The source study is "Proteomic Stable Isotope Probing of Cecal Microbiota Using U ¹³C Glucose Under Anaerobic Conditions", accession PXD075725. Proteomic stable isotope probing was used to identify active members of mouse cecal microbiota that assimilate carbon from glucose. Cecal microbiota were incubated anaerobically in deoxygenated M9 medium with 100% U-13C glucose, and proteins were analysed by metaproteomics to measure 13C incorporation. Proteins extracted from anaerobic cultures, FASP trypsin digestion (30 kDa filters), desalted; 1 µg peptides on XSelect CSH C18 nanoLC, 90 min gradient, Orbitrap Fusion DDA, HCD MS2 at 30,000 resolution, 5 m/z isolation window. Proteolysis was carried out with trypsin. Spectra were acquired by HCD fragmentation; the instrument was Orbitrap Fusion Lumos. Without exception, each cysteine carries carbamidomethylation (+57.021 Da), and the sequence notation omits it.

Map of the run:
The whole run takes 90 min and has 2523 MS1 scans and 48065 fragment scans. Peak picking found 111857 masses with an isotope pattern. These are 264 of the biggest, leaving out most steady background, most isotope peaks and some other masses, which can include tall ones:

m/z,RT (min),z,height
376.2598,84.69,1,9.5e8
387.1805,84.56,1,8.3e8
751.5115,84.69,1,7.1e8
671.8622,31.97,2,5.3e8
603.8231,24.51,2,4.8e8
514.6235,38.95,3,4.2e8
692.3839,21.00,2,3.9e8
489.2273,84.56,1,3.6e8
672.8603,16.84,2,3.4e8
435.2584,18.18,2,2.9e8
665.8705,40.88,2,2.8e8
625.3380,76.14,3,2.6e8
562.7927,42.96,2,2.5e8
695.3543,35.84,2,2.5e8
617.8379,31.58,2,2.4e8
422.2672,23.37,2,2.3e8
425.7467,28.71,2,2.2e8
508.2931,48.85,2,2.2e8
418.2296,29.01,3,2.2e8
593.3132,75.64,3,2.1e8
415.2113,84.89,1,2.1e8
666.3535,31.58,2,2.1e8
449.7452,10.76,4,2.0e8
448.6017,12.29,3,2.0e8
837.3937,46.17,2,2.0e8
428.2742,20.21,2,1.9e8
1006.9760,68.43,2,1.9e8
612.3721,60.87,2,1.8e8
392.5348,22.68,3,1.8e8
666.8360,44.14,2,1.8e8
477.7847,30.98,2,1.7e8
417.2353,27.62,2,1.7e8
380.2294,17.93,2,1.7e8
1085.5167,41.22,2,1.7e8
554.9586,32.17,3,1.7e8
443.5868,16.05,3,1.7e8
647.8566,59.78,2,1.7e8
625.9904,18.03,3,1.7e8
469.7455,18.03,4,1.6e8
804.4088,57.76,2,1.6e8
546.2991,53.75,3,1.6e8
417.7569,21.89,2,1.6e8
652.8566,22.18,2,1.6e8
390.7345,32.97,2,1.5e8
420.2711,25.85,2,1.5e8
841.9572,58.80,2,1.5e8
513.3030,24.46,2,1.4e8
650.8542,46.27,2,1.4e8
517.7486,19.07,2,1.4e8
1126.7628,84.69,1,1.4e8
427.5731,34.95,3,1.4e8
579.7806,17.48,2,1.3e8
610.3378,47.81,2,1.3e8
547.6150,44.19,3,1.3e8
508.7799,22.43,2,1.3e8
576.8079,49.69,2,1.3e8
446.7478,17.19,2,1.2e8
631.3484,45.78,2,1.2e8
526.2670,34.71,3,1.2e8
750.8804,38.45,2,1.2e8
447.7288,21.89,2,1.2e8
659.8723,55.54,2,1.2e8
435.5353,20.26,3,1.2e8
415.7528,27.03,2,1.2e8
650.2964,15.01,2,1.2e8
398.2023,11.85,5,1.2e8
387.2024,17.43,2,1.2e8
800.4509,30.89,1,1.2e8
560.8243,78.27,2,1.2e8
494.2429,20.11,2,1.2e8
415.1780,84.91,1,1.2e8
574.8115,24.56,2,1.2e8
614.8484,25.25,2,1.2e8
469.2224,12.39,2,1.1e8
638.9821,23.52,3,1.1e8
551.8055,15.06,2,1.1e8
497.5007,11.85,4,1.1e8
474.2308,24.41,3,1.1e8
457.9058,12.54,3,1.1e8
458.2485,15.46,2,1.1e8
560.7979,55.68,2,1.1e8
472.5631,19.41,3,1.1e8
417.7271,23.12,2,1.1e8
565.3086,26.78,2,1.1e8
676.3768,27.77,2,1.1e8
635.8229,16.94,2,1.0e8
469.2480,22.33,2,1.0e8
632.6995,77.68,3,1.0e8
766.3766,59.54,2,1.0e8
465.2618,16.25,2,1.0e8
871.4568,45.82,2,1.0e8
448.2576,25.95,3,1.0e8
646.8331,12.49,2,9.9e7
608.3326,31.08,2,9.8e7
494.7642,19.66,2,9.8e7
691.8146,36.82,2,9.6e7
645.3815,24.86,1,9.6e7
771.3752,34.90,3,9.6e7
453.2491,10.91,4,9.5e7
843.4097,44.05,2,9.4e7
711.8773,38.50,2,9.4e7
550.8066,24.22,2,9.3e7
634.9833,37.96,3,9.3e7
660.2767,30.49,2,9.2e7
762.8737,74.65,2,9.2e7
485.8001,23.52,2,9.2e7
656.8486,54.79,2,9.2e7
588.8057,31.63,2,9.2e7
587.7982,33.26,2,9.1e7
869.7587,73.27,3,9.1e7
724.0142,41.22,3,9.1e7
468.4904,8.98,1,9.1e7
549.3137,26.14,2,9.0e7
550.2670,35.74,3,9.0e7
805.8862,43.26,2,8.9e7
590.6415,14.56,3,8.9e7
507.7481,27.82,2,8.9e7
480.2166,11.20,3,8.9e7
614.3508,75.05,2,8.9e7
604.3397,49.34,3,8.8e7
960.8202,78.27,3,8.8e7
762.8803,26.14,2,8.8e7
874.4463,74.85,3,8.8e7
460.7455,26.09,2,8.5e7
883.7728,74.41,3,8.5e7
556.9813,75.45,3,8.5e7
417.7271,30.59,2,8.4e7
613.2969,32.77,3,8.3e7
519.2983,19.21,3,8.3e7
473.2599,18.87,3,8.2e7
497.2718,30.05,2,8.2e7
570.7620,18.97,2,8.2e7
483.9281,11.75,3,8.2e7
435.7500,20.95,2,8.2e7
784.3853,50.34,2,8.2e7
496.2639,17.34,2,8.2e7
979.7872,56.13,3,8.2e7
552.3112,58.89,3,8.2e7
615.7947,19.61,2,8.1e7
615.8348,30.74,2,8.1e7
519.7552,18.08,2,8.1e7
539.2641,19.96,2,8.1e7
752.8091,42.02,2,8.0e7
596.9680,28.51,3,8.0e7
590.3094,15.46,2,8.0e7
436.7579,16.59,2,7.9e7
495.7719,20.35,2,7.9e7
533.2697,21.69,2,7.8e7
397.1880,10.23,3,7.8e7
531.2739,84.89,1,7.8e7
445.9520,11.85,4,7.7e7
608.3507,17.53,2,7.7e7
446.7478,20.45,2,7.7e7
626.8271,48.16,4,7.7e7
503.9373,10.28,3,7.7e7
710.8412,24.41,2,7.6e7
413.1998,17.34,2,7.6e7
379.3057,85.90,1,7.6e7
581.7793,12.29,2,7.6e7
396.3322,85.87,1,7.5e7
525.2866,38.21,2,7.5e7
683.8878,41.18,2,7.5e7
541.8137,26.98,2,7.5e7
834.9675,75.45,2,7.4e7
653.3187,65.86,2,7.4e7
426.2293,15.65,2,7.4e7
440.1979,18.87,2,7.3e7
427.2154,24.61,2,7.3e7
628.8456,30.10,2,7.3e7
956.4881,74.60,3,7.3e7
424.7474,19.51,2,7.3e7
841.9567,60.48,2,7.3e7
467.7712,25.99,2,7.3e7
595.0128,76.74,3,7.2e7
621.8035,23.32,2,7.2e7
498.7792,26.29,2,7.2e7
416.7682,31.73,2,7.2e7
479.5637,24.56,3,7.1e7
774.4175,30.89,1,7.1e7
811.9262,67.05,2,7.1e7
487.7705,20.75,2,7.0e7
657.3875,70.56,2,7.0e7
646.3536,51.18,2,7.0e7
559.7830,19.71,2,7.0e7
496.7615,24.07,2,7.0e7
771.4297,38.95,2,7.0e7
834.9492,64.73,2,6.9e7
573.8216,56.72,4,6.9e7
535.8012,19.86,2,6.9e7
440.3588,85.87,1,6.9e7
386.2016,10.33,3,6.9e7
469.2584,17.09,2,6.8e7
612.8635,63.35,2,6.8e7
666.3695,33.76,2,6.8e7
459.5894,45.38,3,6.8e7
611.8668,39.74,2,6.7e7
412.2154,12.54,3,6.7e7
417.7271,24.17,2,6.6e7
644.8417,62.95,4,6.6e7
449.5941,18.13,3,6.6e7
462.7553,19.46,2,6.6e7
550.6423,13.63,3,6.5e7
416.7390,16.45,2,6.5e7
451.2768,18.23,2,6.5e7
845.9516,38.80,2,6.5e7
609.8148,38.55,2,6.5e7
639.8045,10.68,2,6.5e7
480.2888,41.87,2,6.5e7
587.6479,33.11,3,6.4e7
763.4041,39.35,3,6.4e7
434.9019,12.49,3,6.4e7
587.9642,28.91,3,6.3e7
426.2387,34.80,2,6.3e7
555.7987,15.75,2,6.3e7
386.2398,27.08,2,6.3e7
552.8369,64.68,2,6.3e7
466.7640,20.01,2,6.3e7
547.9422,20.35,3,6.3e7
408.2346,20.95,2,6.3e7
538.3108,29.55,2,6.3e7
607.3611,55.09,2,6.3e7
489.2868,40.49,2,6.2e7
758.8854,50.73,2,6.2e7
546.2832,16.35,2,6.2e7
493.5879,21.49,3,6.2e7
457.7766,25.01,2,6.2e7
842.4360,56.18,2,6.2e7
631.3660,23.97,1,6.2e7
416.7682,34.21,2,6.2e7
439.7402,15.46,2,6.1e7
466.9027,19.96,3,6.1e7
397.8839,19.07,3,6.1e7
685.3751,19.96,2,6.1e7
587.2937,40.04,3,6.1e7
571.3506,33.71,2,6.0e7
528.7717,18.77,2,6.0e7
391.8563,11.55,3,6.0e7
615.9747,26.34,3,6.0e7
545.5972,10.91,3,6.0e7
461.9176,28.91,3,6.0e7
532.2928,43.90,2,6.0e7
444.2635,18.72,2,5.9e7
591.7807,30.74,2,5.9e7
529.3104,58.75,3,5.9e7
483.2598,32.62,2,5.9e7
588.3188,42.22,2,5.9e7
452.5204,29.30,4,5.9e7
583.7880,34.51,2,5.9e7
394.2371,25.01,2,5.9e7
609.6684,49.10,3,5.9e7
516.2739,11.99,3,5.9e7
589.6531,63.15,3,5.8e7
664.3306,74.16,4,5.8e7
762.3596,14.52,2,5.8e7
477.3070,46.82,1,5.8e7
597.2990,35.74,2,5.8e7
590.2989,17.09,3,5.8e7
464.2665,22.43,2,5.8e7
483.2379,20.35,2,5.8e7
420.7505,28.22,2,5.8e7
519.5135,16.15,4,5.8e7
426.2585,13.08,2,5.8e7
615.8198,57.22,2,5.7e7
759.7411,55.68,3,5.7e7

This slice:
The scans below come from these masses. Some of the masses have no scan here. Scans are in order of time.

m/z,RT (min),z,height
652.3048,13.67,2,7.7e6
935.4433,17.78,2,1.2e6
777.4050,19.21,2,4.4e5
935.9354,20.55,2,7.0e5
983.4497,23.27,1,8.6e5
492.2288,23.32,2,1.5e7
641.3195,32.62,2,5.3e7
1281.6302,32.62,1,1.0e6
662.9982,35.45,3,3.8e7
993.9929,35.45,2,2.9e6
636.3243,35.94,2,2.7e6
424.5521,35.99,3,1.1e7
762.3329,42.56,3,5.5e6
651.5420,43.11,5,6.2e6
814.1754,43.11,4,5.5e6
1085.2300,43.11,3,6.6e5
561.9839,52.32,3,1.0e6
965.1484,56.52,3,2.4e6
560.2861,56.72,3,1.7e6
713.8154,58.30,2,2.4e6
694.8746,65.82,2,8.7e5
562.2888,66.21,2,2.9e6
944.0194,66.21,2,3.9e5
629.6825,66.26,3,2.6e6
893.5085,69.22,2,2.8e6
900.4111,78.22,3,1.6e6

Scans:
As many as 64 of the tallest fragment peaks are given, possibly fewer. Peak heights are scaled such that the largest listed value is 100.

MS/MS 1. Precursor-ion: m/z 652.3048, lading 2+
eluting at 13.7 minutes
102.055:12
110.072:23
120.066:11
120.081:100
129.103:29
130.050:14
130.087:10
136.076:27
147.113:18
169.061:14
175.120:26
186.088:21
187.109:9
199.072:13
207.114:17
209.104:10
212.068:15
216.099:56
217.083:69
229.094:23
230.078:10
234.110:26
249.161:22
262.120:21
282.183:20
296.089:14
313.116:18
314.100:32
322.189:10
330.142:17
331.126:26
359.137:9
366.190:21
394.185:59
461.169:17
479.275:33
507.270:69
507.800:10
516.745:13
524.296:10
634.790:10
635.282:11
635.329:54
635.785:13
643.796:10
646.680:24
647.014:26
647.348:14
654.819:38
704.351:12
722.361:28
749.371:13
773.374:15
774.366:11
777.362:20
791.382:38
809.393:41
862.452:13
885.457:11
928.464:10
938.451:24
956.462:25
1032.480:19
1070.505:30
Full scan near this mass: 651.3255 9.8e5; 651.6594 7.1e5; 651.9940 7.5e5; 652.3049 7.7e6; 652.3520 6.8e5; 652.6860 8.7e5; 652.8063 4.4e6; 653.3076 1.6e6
Peak labels: 120.081 immonium F | 217.083 y2-NH3 | 507.270 b5 | 394.185 b4 | 216.099 y2-H2O | 635.329 b6 | 809.393 b8 | 791.382 b8-H2O | 479.275 a5 | 1070.505 b10 | 722.361 b7 | 234.110 y2 | 331.126 y3-NH3 | 956.462 b9 | 938.451 b9-H2O | 110.072 immonium H | 229.094 internal NN | 366.190 a4 | 186.088 b2 | 262.120 internal FN | 330.142 y3-H2O | 169.061 b2-NH3 | 704.351 b7-H2O | 102.055 y1-H2O | 120.066 y1 | 209.104 internal AH | 928.464 a9 | 643.796 parent-NH3++ | 322.189 internal AHI
Sequences that fit:
* GQAHIQSSFNNT [almost certain]

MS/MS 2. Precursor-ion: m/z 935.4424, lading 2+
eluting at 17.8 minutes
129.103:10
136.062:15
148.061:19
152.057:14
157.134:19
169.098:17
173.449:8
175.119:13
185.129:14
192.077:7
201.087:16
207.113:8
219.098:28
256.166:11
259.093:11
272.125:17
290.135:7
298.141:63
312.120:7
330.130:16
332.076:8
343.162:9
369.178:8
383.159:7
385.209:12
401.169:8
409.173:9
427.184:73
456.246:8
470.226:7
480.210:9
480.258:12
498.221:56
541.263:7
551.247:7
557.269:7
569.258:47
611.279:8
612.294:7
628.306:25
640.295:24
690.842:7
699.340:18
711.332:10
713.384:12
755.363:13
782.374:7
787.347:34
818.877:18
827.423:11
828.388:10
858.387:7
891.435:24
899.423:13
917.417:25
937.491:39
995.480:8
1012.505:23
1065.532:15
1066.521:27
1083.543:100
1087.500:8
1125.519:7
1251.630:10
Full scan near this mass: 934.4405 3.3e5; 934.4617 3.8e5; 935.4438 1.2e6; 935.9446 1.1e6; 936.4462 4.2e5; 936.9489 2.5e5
Peak labels: 1083.543 b12 | 427.184 internal PAEE | 298.141 internal PAE | 498.221 internal PAEEA | 569.258 internal PAEEAA | 787.347 y8 | 219.098 y2 | 1066.521 b12-NH3 | 1012.505 b11 | 148.061 y1 | 157.134 a2 | 272.125 y3-H2O | 330.130 internal AEE | 201.087 y2-H2O | 1065.532 b12-H2O | 185.129 b2 | 755.363 b16++ | 385.209 b4 | 713.384 b7 | 256.166 b3 | 827.423 b8 | 1251.630 b14 | 343.162 y4-H2O | 456.246 b5 | 995.480 b11-NH3 | 369.178 internal APAE | 401.169 internal AEEA | 690.842 b15++ | 782.374 b17-NH3++ | 312.120 internal AEE-H2O | 290.135 y3 | 858.387 y9
Sequences that fit:
* ALAEAKENGGAAPAEEAAAE [almost certain]

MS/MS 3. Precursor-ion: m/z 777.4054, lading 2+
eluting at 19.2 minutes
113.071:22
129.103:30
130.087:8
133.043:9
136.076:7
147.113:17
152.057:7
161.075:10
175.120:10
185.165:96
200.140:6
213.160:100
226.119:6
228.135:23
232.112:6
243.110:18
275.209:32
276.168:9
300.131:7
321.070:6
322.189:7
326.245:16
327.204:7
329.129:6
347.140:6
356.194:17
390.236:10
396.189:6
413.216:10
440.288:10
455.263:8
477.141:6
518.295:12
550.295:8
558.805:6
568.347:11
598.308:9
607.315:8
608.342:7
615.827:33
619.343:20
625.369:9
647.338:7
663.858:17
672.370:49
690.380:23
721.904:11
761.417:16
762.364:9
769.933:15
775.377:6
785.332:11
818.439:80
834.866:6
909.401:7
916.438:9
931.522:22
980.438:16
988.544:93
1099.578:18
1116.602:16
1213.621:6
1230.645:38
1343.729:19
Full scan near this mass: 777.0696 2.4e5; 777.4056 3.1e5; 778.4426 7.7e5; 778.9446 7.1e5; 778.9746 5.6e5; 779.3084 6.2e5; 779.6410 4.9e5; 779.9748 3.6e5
Peak labels: -
Sequences that fit: unassigned

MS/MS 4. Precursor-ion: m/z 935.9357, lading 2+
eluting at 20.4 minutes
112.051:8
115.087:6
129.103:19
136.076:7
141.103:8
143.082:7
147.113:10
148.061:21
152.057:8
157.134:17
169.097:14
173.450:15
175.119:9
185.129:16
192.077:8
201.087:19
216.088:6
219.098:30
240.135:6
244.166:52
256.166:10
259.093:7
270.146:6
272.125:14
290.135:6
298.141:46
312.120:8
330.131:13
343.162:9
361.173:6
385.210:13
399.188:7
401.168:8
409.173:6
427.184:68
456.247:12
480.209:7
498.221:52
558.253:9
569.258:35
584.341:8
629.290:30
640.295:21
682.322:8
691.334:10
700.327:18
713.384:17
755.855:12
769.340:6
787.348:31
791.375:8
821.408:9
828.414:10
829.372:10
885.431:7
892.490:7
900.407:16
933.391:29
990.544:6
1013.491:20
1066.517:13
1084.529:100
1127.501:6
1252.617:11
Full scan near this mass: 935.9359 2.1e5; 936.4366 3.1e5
Relative to scan 2, the neutral mass is about 0.99 Da heavier. Shared peaks include that scan's b3, b4, b5, b7, y1, y2, y3 and y8. Shifted by that mass, divided by the ion's charge: that scan's b8 to 828.414, b11 to 1013.491, b12 to 1084.529, b14 to 1252.617, b15++ to 691.334.
Peak labels: 1084.529 b12 | 427.184 internal PAEE | 498.221 internal PAEEA | 298.141 internal PAE | 569.258 internal PAEEAA | 787.348 y8 | 219.098 y2 | 148.061 y1 | 1013.491 b11 | 201.087 y2-H2O | 157.134 a2 | 713.384 b7 | 185.129 b2 | 272.125 y3-H2O | 169.097 internal AP | 1066.517 b12-H2O | 330.131 internal AEE | 385.210 b4 | 755.855 b16++ | 456.247 b5 | 1252.617 b14 | 256.166 b3 | 828.414 b8 | 691.334 b15++ | 343.162 y4-H2O | 312.120 internal AEE-H2O | 401.168 internal AEEA | 584.341 b6 | 141.103 internal AP-CO | 791.375 b17++ | 259.093 internal EE | 143.082 internal AA | 885.431 b9 | 361.173 y4 | 769.340 y8-H2O | 115.087 internal AA-CO | 290.135 y3 | 240.135 internal AAP
Sequences that fit:
* ALAEAKEN[Deamidated]GGAAPAEEAAAE [almost certain]

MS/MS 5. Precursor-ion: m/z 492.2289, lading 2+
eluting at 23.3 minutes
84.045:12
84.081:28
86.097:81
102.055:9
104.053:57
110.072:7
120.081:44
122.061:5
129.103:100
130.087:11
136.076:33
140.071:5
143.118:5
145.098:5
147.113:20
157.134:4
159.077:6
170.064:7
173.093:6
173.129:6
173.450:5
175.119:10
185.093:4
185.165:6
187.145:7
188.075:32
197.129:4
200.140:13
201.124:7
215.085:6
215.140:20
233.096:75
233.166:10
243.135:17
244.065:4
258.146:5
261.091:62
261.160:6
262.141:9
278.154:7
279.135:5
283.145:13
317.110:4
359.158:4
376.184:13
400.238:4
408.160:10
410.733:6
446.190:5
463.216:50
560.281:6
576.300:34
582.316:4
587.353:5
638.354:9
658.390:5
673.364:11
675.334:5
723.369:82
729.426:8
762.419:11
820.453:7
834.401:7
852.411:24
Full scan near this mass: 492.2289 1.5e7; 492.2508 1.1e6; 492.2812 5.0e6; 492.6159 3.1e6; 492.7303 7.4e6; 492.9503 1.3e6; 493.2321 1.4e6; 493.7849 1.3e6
Peak labels: 129.103 y1-H2O | 723.369 y6 | 86.097 immonium L/I | 233.096 a2 | 261.091 b2 | 104.053 immonium M | 463.216 y4 | 120.081 immonium F | 576.300 y5 | 84.081 immonium K-NH3 | 852.411 y7 | 147.113 y1 | 376.184 y3 | 84.045 immonium E-H2O | 130.087 y1-NH3 | 408.160 b3 | 233.166 internal FL-CO | 102.055 immonium E | 262.141 y2 | 201.124 internal LS | 834.401 y7-H2O | 261.160 internal FL | 173.129 internal LS-CO | 446.190 y4-NH3 | 317.110 internal SND | 359.158 y3-NH3
Sequences that fit:
* MEFLSNDK [almost certain]

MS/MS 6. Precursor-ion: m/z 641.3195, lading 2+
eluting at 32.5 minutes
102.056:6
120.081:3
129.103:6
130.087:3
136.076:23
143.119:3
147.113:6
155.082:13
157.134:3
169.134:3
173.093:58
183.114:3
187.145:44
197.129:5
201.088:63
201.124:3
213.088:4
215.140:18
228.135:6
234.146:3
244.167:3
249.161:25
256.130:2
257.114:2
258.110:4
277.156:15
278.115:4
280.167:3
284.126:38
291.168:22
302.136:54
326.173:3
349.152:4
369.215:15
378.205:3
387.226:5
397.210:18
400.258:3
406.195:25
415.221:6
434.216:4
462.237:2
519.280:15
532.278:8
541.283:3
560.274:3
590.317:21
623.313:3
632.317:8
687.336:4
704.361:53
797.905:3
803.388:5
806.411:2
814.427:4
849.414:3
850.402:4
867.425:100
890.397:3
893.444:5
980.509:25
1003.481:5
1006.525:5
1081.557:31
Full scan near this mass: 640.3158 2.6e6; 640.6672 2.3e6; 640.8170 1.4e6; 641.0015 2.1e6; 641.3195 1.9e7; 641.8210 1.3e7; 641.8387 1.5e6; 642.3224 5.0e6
Peak labels: 867.425 y8 | 201.088 b2 | 173.093 a2 | 302.136 b3 | 704.361 y7 | 187.145 internal TL-CO | 284.126 b3-H2O | 1081.557 y10 | 980.509 y9 | 406.195 y4 | 249.161 internal LY-CO | 136.076 immonium Y | 291.168 y3 | 590.317 y6 | 215.140 internal TL | 397.210 b4-H2O | 519.280 y5 | 277.156 internal LY | 532.278 y10-H2O++ | 632.317 parent-H2O++ | 102.056 immonium E | 147.113 y1 | 129.103 y1-H2O | 415.221 b4 | 197.129 internal TL-H2O | 387.226 a4 | 434.216 y8++ | 349.152 internal YNA | 278.115 internal YN | 850.402 y8-NH3 | 687.336 y7-NH3 | 849.414 y8-H2O | 560.274 b5-H2O | 234.146 y2 | 378.205 internal TLY | 130.087 y1-NH3 | 541.283 y10++ | 462.237 internal LYNA
Sequences that fit:
* AETLYNAIDGSK [almost certain]

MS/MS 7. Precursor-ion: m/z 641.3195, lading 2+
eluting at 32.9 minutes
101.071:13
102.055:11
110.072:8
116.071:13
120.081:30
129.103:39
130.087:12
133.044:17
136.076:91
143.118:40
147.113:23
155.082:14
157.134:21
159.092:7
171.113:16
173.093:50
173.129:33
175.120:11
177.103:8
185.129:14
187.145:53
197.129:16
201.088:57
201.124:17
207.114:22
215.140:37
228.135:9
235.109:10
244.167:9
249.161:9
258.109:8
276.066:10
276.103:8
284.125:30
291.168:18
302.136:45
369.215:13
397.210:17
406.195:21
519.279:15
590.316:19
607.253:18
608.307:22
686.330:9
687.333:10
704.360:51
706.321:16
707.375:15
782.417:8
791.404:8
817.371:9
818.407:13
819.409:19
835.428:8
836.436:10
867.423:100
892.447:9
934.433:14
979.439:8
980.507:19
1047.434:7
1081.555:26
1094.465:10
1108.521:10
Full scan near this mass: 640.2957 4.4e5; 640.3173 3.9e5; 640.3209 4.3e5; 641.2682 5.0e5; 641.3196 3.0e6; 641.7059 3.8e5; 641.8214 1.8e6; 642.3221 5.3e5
The same precursor as scan 6 and at about the same time. Recurring here: scan 6's y3, y4, y5, y6, y7, y8, y9 and y10.
Peak labels: 867.423 y8 | 136.076 immonium Y | 201.088 b2 | 187.145 internal TL-CO | 704.360 y7 | 173.093 a2 | 302.136 b3 | 129.103 y1-H2O | 215.140 internal TL | 284.125 b3-H2O | 1081.555 y10 | 147.113 y1 | 406.195 y4 | 157.134 internal AI-CO | 980.507 y9 | 590.316 y6 | 291.168 y3 | 397.210 b4-H2O | 197.129 internal TL-H2O | 519.279 y5 | 185.129 internal AI | 130.087 y1-NH3 | 102.055 immonium E | 687.333 y7-NH3
Sequences that fit:
* AETLYNAIDGSK [almost certain]

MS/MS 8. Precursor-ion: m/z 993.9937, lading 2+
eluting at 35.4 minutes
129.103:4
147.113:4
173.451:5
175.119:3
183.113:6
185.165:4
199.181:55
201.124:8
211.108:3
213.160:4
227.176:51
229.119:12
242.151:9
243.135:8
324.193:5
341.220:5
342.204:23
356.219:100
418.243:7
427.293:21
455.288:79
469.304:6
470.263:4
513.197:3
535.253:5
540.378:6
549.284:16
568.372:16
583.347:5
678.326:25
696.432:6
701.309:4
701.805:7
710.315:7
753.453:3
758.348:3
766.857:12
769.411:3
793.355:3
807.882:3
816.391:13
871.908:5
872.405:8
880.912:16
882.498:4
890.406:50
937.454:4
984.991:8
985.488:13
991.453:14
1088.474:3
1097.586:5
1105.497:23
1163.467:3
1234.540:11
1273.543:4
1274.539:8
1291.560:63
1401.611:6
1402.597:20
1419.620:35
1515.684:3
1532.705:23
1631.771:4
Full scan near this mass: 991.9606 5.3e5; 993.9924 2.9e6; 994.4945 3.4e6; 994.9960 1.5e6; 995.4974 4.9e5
Peak labels: 356.219 b3 | 455.288 b4 | 1291.560 y11 | 199.181 a2 | 227.176 b2 | 890.406 y7 | 1419.620 y12 | 678.326 y5 | 1105.497 y9 | 1532.705 y13 | 342.204 internal IEV | 427.293 a4 | 1402.597 y12-NH3 | 568.372 b5 | 880.912 y15++ | 549.284 y4 | 991.453 y8 | 816.391 y14++ | 985.488 parent-NH3++ | 766.857 y13++ | 229.119 internal EV | 1234.540 y10 | 242.151 internal IQ | 872.405 y15-H2O++ M+1 | 1274.539 y11-NH3 | 243.135 internal IE | 201.124 internal EV-CO | 984.991 parent-H2O++ | 701.805 y12-NH3++ | 418.243 y3 | 710.315 y12++ | 1401.611 y12-H2O | 540.378 a5 | 696.432 b6 | 324.193 internal IEV-H2O | 1097.586 b10 | 871.908 y15-H2O++ | 341.220 internal VIQ | 470.263 internal EVIQ | 1631.771 y14 | 1273.543 y11-H2O | 185.165 internal VI-CO | 937.454 y16++ | 129.103 y1-H2O | 701.309 y12-H2O++ | 147.113 y1 | 882.498 b8 | 213.160 internal VI | 758.348 y13-NH3++ | 1088.474 y9-NH3 | 753.453 b7 | 793.355 y6 | 1515.684 y13-NH3 | 211.108 internal EV-H2O | 807.882 y14-NH3++
Sequences that fit:
* LIEVIQGENTPDEMRDK [almost certain]

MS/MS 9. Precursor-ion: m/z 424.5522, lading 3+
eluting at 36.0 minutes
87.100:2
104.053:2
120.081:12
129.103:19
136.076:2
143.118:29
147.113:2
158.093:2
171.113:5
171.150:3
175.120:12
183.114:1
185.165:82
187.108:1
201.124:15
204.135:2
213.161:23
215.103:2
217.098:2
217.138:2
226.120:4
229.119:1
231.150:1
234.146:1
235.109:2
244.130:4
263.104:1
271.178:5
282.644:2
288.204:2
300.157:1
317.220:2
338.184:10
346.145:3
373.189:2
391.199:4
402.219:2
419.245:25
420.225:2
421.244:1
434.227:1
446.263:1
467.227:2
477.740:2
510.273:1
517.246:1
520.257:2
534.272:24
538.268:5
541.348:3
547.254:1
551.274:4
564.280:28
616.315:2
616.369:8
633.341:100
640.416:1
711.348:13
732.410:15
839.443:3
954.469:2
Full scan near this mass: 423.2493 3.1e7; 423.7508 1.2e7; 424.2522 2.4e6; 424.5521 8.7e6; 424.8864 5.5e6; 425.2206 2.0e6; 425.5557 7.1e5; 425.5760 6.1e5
Peak labels: 143.118 a2 | 564.280 y4 | 711.348 y5 | 120.081 immonium F | 175.120 y1 | 338.184 y2 | 538.268 internal FDKF | 171.113 b2 | 551.274 y8++ | 391.199 internal FDK | 839.443 y6 | 477.740 y7++ | 282.644 y4++ | 420.225 y6++ | 954.469 y7 | 136.076 immonium Y | 158.093 y1-NH3 | 467.227 y3 | 547.254 y4-NH3
Sequences that fit:
* AVFDKFPEYR [almost certain]

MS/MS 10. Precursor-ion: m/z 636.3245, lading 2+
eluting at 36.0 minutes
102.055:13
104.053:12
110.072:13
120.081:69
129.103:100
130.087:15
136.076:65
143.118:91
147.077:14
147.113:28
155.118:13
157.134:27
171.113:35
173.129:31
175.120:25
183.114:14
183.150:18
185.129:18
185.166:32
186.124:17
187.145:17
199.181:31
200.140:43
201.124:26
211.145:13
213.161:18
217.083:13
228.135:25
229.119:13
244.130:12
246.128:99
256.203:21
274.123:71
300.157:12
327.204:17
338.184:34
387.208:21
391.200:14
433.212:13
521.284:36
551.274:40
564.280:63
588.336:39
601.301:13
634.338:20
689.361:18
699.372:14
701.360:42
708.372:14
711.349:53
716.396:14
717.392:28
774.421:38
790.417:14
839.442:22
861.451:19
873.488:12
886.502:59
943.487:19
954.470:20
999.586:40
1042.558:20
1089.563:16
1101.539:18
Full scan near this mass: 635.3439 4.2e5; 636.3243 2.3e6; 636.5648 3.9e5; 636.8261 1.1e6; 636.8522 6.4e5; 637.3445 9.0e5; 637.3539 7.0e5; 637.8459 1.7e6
Same neutral mass as scan 9, at another charge and at about the same time. The peaks in common include scan 9's b2, y1, y2, y4, y5, y6, y7 and y8++.
Peak labels: 143.118 a2 | 120.081 immonium F | 136.076 immonium Y | 564.280 y4 | 711.349 y5 | 551.274 y8++ | 171.113 b2 | 338.184 y2 | 175.120 y1 | 839.442 y6 | 954.470 y7 | 1101.539 y8 | 708.372 b6 | 391.200 internal FDK | 102.055 immonium E | 433.212 b4
Sequences that fit:
* AVFDKFPEYR [almost certain]

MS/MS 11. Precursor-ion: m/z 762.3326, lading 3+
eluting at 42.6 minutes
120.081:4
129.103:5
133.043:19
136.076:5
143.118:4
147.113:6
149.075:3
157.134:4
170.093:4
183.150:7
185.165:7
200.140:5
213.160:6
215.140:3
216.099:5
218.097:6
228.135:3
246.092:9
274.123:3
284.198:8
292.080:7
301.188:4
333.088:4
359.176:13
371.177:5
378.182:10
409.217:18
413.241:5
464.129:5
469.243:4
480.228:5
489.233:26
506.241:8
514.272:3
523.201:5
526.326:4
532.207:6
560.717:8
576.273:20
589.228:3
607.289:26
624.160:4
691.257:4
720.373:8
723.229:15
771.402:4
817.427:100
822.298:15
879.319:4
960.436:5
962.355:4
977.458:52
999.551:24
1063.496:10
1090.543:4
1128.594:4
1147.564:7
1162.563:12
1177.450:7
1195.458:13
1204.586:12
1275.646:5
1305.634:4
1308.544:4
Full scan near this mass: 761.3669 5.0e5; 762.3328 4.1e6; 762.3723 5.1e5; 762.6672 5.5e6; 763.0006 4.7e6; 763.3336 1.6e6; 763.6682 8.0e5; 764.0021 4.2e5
Peak labels: -
Sequences that fit: none found

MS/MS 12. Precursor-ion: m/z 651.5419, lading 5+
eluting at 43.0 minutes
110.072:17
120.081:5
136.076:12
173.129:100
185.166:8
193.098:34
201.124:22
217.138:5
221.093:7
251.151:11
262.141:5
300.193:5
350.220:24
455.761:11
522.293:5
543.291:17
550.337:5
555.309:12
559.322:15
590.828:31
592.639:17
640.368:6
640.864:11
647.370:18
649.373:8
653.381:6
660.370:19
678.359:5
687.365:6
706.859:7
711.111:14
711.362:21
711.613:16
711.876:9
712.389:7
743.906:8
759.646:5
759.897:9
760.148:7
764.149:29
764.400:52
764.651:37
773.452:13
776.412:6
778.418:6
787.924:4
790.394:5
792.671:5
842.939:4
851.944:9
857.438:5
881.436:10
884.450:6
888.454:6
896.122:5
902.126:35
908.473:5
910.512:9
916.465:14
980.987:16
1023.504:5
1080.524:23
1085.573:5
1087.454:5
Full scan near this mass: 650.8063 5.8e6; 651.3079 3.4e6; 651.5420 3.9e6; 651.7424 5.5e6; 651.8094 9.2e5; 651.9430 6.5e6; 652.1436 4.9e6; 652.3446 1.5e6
Peak labels: 173.129 a2 | 902.126 y25+++ | 590.828 y11++ | 350.220 internal VIH | 201.124 b2 | 660.370 y6 | 647.370 y12++ | 110.072 immonium H | 980.987 b18++ | 559.322 y5 | 916.465 b17++ | 773.452 y7 | 555.309 y10++ | 455.761 y8++ | 251.151 internal IH | 910.512 y8 | 851.944 b16++ | 743.906 b14++ | 778.418 b15-H2O++ | 687.365 b13++ | 884.450 y16++ | 776.412 y14++ | 550.337 b5 | 300.193 b3 | 678.359 b13-H2O++ | 842.939 b16-H2O++
Sequences that fit:
* SLVIHPATTTHSQLSEEELAAQHITPSTVR [highly likely]

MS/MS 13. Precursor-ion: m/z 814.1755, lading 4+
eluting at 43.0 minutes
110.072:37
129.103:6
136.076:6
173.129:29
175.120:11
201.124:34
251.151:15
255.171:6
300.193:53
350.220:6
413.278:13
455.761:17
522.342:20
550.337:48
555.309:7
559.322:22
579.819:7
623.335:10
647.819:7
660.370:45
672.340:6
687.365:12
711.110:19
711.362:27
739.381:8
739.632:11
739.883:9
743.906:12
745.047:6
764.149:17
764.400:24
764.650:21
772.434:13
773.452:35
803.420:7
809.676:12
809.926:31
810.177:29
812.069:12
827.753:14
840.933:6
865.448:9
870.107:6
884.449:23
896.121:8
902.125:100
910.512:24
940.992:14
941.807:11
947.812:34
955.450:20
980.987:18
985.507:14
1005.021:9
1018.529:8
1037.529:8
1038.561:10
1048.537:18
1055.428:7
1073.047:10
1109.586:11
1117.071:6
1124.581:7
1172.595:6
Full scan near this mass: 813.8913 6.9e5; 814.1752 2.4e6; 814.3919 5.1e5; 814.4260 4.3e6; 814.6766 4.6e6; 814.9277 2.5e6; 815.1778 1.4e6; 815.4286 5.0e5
The same neutral mass as scan 12, in a different charge state and at about the same time. Recurring here: scan 12's y5, y6, y7, y8, y8++, y10++, y16++ and y25+++.
Peak labels: 902.125 y25+++ | 300.193 b3 | 550.337 b5 | 660.370 y6 | 110.072 immonium H | 773.452 y7 | 201.124 b2 | 947.812 y26+++ | 809.926 parent-NH3++++ | 810.177 parent-NH3++++ M+1 | 173.129 a2 | 764.400 y28++++ M+1 | 910.512 y8 | 884.449 y16++ | 559.322 y5 | 764.650 y28++++ M+2 | 522.342 a5 | 980.987 b18++ | 1048.537 y19++ | 455.761 y8++ | 764.149 y28++++ | 251.151 internal IH | 827.753 b23+++ | 940.992 y17++ | 985.507 y27+++ | 413.278 b4 | 743.906 b14++ | 687.365 b13++ | 809.676 parent-H2O++++ | 175.120 y1 | 1073.047 b20++ | 623.335 b12++ | 865.448 b24+++ | 1005.021 y18++ | 1037.529 b19++ | 739.381 b21+++ | 1018.529 y28+++ | 555.309 y10++ | 579.819 b11++ | 1172.595 b22++ | 350.220 internal VIH | 840.933 y15++ | 1117.071 y20++ | 745.047 y20+++
Sequences that fit:
* SLVIHPATTTHSQLSEEELAAQHITPSTVR [almost certain]

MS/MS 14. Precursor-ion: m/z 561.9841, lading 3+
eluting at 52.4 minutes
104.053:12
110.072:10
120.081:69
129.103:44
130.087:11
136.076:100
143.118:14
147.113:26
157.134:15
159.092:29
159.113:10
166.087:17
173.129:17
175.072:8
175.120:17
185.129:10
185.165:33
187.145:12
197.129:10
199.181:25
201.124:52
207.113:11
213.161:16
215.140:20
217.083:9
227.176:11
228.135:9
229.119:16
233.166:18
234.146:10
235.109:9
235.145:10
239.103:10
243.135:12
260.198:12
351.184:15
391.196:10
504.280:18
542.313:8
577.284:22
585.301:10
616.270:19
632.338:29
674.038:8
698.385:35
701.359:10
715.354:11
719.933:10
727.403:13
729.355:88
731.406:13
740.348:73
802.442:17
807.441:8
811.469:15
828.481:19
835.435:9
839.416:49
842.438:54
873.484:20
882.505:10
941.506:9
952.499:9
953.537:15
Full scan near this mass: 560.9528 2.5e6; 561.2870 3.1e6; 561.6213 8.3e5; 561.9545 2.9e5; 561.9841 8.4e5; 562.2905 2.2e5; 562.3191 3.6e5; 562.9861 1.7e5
Peak labels: 698.385 b6 | 632.338 y5 | 873.484 y8 | 504.280 y4 | 175.120 y1 | 802.442 y7 | 811.469 b7 | 953.537 b9 | 731.406 y6 | 585.301 b5 | 391.196 y3 | 882.505 b8
Sequences that fit:
* IRDEAIIAAVQLSER [almost certain]
Probably mixed in: DTGRDALIVYDDLSK [z=3] - 147.113 y1 | 217.083 b2 | 234.146 y2 | 577.284 y5 | 616.270 b6 | 729.355 b7 | 740.348 y6 | 839.416 y7 | 842.438 b8 | 941.506 b9 | 952.499 y8

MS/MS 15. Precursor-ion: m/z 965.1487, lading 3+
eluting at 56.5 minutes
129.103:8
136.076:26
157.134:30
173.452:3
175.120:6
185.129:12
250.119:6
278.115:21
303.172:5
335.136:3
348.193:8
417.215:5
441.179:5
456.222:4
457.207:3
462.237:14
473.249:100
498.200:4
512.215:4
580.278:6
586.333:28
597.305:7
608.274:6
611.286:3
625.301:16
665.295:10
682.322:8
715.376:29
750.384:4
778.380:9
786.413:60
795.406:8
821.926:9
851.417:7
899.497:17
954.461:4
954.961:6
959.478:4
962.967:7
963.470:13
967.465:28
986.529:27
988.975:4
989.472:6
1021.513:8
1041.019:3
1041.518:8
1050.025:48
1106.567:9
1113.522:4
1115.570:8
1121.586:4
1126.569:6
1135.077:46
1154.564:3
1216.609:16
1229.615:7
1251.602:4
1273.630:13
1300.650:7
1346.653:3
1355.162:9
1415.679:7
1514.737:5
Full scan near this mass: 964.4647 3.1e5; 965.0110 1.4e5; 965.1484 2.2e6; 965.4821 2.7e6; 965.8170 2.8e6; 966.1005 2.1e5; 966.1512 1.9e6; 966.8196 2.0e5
Peak labels: 473.249 y4 | 786.413 y7 | 1050.025 y20++ | 1135.077 y22++ | 157.134 a2 | 715.376 y6 | 586.333 y5 | 986.529 y9 | 136.076 immonium Y | 278.115 internal YN | 899.497 y8 | 1216.609 y23++ | 625.301 b5 | 462.237 b4 | 1273.630 y24++ | 185.129 b2 | 665.295 b6-NH3 | 1106.567 y21++ | 1355.162 y25++ | 821.926 y15++ | 778.380 b7-NH3 | 348.193 b3 | 682.322 b6 | 1115.570 y10 | 1021.513 y19++ | 1041.518 y20-NH3++ | 795.406 b7 | 1415.679 y13 | 1229.615 y11 | 1300.650 y12 | 597.305 a5 | 175.120 y1 | 1126.569 y22-NH3++ | 989.472 b19-NH3++ | 250.119 internal YN-CO | 954.961 b18++ M+1 | 608.274 b5-NH3 | 441.179 internal YNY | 1514.737 y14 | 959.478 parent-NH3+++ | 954.461 b18++ | 1251.602 b12 | 988.975 b19-H2O++ | 456.222 y4-NH3 | 498.200 internal YNYG | 1041.019 y20-H2O++ | 335.136 internal NYG | 1154.564 b22++ | 1346.653 y25-NH3++
Sequences that fit:
* AIYNYGIGGNEVKVDANESIAEIPSNR [almost certain]

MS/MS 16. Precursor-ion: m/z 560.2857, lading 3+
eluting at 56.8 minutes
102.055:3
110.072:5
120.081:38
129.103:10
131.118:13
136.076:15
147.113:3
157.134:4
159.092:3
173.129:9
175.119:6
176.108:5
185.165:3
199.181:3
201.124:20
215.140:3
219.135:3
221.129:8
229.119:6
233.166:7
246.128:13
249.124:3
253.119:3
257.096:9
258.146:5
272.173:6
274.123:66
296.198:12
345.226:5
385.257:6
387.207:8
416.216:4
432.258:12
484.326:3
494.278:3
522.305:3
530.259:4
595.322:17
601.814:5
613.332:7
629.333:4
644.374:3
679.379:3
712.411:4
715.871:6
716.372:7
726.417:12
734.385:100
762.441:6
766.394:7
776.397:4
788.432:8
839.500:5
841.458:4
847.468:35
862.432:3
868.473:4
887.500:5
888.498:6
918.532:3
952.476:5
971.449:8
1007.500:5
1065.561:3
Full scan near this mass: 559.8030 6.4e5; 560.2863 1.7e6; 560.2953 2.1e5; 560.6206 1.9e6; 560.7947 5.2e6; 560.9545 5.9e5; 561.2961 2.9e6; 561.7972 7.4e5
Peak labels: 120.081 immonium F | 595.322 y5 | 136.076 immonium Y | 432.258 y4 | 971.449 b8 | 221.129 a2 | 716.372 y12++ M+1 | 766.394 y13++ | 175.119 y1 | 715.871 y12++ | 601.814 y10++ | 345.226 y3 | 952.476 y8 | 258.146 internal SGI | 110.072 immonium H | 102.055 immonium E | 249.124 b2 | 1065.561 y9
Sequences that fit:
* FTVEHLDELYSGIR [almost certain]

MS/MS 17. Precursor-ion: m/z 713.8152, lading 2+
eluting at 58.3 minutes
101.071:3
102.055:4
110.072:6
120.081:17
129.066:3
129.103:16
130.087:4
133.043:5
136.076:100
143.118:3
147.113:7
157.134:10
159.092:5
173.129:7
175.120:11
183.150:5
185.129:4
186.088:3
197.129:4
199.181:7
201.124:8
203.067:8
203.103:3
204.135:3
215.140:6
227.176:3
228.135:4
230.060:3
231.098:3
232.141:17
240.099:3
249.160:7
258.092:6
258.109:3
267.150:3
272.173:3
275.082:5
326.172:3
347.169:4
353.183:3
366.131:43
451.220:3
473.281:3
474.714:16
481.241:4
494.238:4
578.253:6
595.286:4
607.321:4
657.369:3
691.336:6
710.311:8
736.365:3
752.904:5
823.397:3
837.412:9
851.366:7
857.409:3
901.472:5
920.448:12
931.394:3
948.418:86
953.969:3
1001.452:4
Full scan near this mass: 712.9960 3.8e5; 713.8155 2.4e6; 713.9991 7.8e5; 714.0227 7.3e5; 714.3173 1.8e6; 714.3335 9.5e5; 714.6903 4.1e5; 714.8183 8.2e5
Peak labels: 136.076 immonium Y | 948.418 y7 | 366.131 b3 | 232.141 y2 | 474.714 y7++ | 175.120 y1 | 203.067 b2 | 851.366 y6 | 691.336 y5 | 578.253 y4 | 258.092 internal PC | 133.043 immonium C(cam) | 159.092 immonium W | 931.394 y7-NH3
Sequences that fit:
* SDYIPCICWGR [almost certain]
Probably mixed in: ELANAYSELNDPIDQYER [z=3] - 595.286 y4 | 710.311 y5 | 823.397 y6 | 920.448 y7

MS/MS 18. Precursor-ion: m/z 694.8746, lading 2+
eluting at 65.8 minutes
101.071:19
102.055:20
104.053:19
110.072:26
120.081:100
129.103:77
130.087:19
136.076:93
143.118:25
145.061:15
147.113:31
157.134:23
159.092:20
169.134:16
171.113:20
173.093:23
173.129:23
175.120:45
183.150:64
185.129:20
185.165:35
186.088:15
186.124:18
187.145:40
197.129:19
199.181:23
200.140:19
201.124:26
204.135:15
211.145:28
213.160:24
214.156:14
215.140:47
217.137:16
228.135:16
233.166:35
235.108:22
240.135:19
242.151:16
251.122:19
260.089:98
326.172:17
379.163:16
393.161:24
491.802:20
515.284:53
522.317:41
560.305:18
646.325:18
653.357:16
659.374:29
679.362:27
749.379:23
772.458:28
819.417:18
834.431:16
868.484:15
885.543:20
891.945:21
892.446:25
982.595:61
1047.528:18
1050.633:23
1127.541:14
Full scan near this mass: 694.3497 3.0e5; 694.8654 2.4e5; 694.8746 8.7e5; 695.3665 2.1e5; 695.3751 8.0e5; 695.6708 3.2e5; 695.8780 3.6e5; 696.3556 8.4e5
Peak labels: 120.081 immonium F | 260.089 b3 | 129.103 y1-H2O | 982.595 y9 | 147.113 y1 | 659.374 y6 | 772.458 y7 | 102.055 immonium E | 885.543 y8 | 491.802 y9++ | 130.087 y1-NH3 | 560.305 y5 | 186.124 y2-H2O | 204.135 y2 | 145.061 b2
Sequences that fit:
* SGDFPLIVENLGK [almost certain]

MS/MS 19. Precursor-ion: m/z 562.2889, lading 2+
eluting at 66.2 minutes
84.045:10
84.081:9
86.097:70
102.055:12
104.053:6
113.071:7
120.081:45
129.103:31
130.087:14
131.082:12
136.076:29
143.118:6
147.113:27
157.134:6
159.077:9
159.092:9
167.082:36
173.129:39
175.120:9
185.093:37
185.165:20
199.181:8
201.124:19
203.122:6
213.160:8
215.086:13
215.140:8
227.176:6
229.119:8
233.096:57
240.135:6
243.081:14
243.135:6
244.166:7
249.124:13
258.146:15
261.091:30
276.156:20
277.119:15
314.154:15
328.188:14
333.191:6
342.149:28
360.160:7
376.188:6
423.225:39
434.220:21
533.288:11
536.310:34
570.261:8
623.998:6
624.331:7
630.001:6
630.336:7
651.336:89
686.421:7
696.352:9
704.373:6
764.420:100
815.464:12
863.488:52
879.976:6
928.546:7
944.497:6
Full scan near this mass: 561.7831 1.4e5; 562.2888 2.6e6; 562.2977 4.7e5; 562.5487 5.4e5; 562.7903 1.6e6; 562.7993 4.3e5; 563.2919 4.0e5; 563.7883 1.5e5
Peak labels: 764.420 y6 | 651.336 y5 | 86.097 immonium L/I | 233.096 a2 | 863.488 y7 | 120.081 immonium F | 423.225 y3 | 536.310 y4 | 129.103 y1-H2O | 261.091 b2 | 342.149 b3-H2O | 147.113 y1 | 185.165 internal VL-CO | 276.156 y2 | 201.124 internal LD-CO | 258.146 y2-H2O | 277.119 internal FE | 328.188 internal VLD | 243.081 b2-H2O | 130.087 y1-NH3 | 249.124 internal FE-CO | 102.055 a1 | 84.045 immonium E-H2O | 84.081 immonium K-NH3 | 570.261 b5-H2O | 229.119 internal LD | 213.160 internal VL | 360.160 b3 | 104.053 immonium M | 376.188 internal DIF
Sequences that fit:
* EMVLDIFEK [almost certain]

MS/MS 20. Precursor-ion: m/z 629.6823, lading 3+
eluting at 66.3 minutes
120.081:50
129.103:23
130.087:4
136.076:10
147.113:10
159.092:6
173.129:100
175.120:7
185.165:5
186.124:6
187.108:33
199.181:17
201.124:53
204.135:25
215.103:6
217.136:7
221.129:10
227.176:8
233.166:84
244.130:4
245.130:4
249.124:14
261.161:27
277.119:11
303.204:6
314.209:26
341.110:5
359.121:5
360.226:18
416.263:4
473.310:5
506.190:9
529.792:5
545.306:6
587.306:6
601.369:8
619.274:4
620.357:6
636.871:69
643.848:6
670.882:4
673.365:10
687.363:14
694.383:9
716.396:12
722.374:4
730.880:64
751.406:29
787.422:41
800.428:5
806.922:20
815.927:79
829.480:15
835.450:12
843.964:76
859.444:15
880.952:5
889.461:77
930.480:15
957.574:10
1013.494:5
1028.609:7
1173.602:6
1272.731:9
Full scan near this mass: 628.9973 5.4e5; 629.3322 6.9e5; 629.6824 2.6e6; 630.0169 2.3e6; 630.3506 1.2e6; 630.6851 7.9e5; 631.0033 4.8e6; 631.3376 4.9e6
Peak labels: 173.129 a2 | 843.964 y14++ | 730.880 y12++ | 201.124 b2 | 787.422 y13++ | 314.209 b3 | 199.181 internal LL-CO | 859.444 y6 | 930.480 y7 | 687.363 y11++ | 835.450 y14-NH3++ | 673.365 y5 | 227.176 internal LL | 1028.609 b10 | 175.120 y1 | 1173.602 y9 | 587.306 y9++ | 643.848 y10++ | 545.306 y4 | 159.092 immonium W | 529.792 y8++ | 800.428 b14++ | 722.374 y12-NH3++ | 416.263 y3 | 244.130 internal DK
Sequences that fit:
* TVLLSSIDKAWQEQLR [almost certain]

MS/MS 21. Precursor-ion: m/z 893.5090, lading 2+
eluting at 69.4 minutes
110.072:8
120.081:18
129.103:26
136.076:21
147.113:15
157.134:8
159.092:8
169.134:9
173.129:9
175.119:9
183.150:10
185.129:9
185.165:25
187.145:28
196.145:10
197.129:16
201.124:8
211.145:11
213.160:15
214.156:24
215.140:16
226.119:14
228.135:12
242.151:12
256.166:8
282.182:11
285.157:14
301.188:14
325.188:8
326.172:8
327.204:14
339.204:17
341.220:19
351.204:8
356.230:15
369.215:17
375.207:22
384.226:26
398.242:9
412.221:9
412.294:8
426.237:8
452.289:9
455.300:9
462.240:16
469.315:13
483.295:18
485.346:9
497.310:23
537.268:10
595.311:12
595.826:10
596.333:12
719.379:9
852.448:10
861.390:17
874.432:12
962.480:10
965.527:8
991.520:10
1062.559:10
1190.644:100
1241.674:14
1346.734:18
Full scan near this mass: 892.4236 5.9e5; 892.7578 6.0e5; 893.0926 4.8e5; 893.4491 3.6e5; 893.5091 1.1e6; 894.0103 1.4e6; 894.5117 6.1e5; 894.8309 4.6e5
Peak labels: 1190.644 y11 | 129.103 y1-H2O | 185.165 a2 | 497.310 b6 | 136.076 immonium Y | 341.220 b4 | 1346.734 y13 | 339.204 internal PQL | 147.113 y1 | 213.160 b2 | 285.157 internal AGVG | 469.315 a6 | 228.135 internal AGV | 242.151 internal IAG | 596.333 y11++ M+1 | 595.311 y5 | 595.826 y11++ | 852.448 y8 | 201.124 y2-NH3 | 965.527 y9 | 256.166 internal VGV | 426.237 internal PQLS | 325.188 internal VPQ
Sequences that fit:
* VIAGVGVPQLSAVYDVAK [almost certain]

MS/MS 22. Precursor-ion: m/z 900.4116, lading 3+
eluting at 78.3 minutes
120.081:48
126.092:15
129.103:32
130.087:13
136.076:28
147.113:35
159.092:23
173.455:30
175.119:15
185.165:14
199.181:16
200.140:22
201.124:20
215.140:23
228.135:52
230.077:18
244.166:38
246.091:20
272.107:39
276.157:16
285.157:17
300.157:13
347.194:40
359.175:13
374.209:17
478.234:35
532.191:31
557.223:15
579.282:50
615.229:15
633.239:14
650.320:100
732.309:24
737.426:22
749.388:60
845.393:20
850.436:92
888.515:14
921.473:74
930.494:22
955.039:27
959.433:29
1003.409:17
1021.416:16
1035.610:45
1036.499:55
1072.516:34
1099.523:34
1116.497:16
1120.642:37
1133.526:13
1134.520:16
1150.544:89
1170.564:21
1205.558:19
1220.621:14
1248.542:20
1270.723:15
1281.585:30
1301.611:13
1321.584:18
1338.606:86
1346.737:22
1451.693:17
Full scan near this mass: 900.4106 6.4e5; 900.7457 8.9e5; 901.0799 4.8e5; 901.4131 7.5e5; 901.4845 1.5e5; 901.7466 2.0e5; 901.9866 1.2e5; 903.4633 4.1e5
Peak labels: 650.320 y6 | 850.436 y8 | 1150.544 y11 | 1338.606 y13 | 921.473 y9 | 749.388 y7 | 1036.499 y10 | 228.135 internal LN | 579.282 y5 | 347.194 y3 | 272.107 b3-H2O | 147.113 y1 | 478.234 y4 | 129.103 y1-H2O | 532.191 internal PGMMD | 1281.585 y12 | 200.140 internal LN-CO | 246.091 internal MN | 1248.542 b12 | 201.124 internal TV | 1205.558 y23++ | 230.077 internal ND | 1321.584 y13-NH3 | 1003.409 b10-H2O | 285.157 internal NLG | 1451.693 y14 | 1021.416 b10 | 1134.520 y11-NH3 M+1 | 276.157 y2 | 1116.497 b11-H2O | 557.223 b6-H2O | 633.239 internal PGMMDT | 130.087 y1-NH3 | 1133.526 y11-NH3
Sequences that fit:
* ASMPGMMDTVLNLGMNDATVATMAEK [almost certain]

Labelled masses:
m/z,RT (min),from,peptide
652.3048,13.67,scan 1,GQAHIQSSFNNT
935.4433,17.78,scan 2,ALAEAKENGGAAPAEEAAAE
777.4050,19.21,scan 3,unassigned
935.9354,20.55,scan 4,ALAEAKEN[Deamidated]GGAAPAEEAAAE
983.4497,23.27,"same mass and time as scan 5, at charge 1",MEFLSNDK
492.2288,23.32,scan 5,MEFLSNDK
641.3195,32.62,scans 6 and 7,AETLYNAIDGSK
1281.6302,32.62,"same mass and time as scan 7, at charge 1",AETLYNAIDGSK
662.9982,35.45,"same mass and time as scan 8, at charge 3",LIEVIQGENTPDEMRDK
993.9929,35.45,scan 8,LIEVIQGENTPDEMRDK
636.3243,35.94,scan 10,AVFDKFPEYR
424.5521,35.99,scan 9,AVFDKFPEYR
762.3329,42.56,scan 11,unassigned
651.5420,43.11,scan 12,SLVIHPATTTHSQLSEEELAAQHITPSTVR
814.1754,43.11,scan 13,SLVIHPATTTHSQLSEEELAAQHITPSTVR
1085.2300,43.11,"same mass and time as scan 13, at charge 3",SLVIHPATTTHSQLSEEELAAQHITPSTVR
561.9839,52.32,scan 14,IRDEAIIAAVQLSER
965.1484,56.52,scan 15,AIYNYGIGGNEVKVDANESIAEIPSNR
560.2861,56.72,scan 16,FTVEHLDELYSGIR
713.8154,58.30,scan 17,SDYIPCICWGR
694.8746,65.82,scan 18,SGDFPLIVENLGK
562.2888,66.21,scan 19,EMVLDIFEK
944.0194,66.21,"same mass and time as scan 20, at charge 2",TVLLSSIDKAWQEQLR
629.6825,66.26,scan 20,TVLLSSIDKAWQEQLR
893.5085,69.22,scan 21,VIAGVGVPQLSAVYDVAK
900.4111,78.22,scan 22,ASMPGMMDTVLNLGMNDATVATMAEK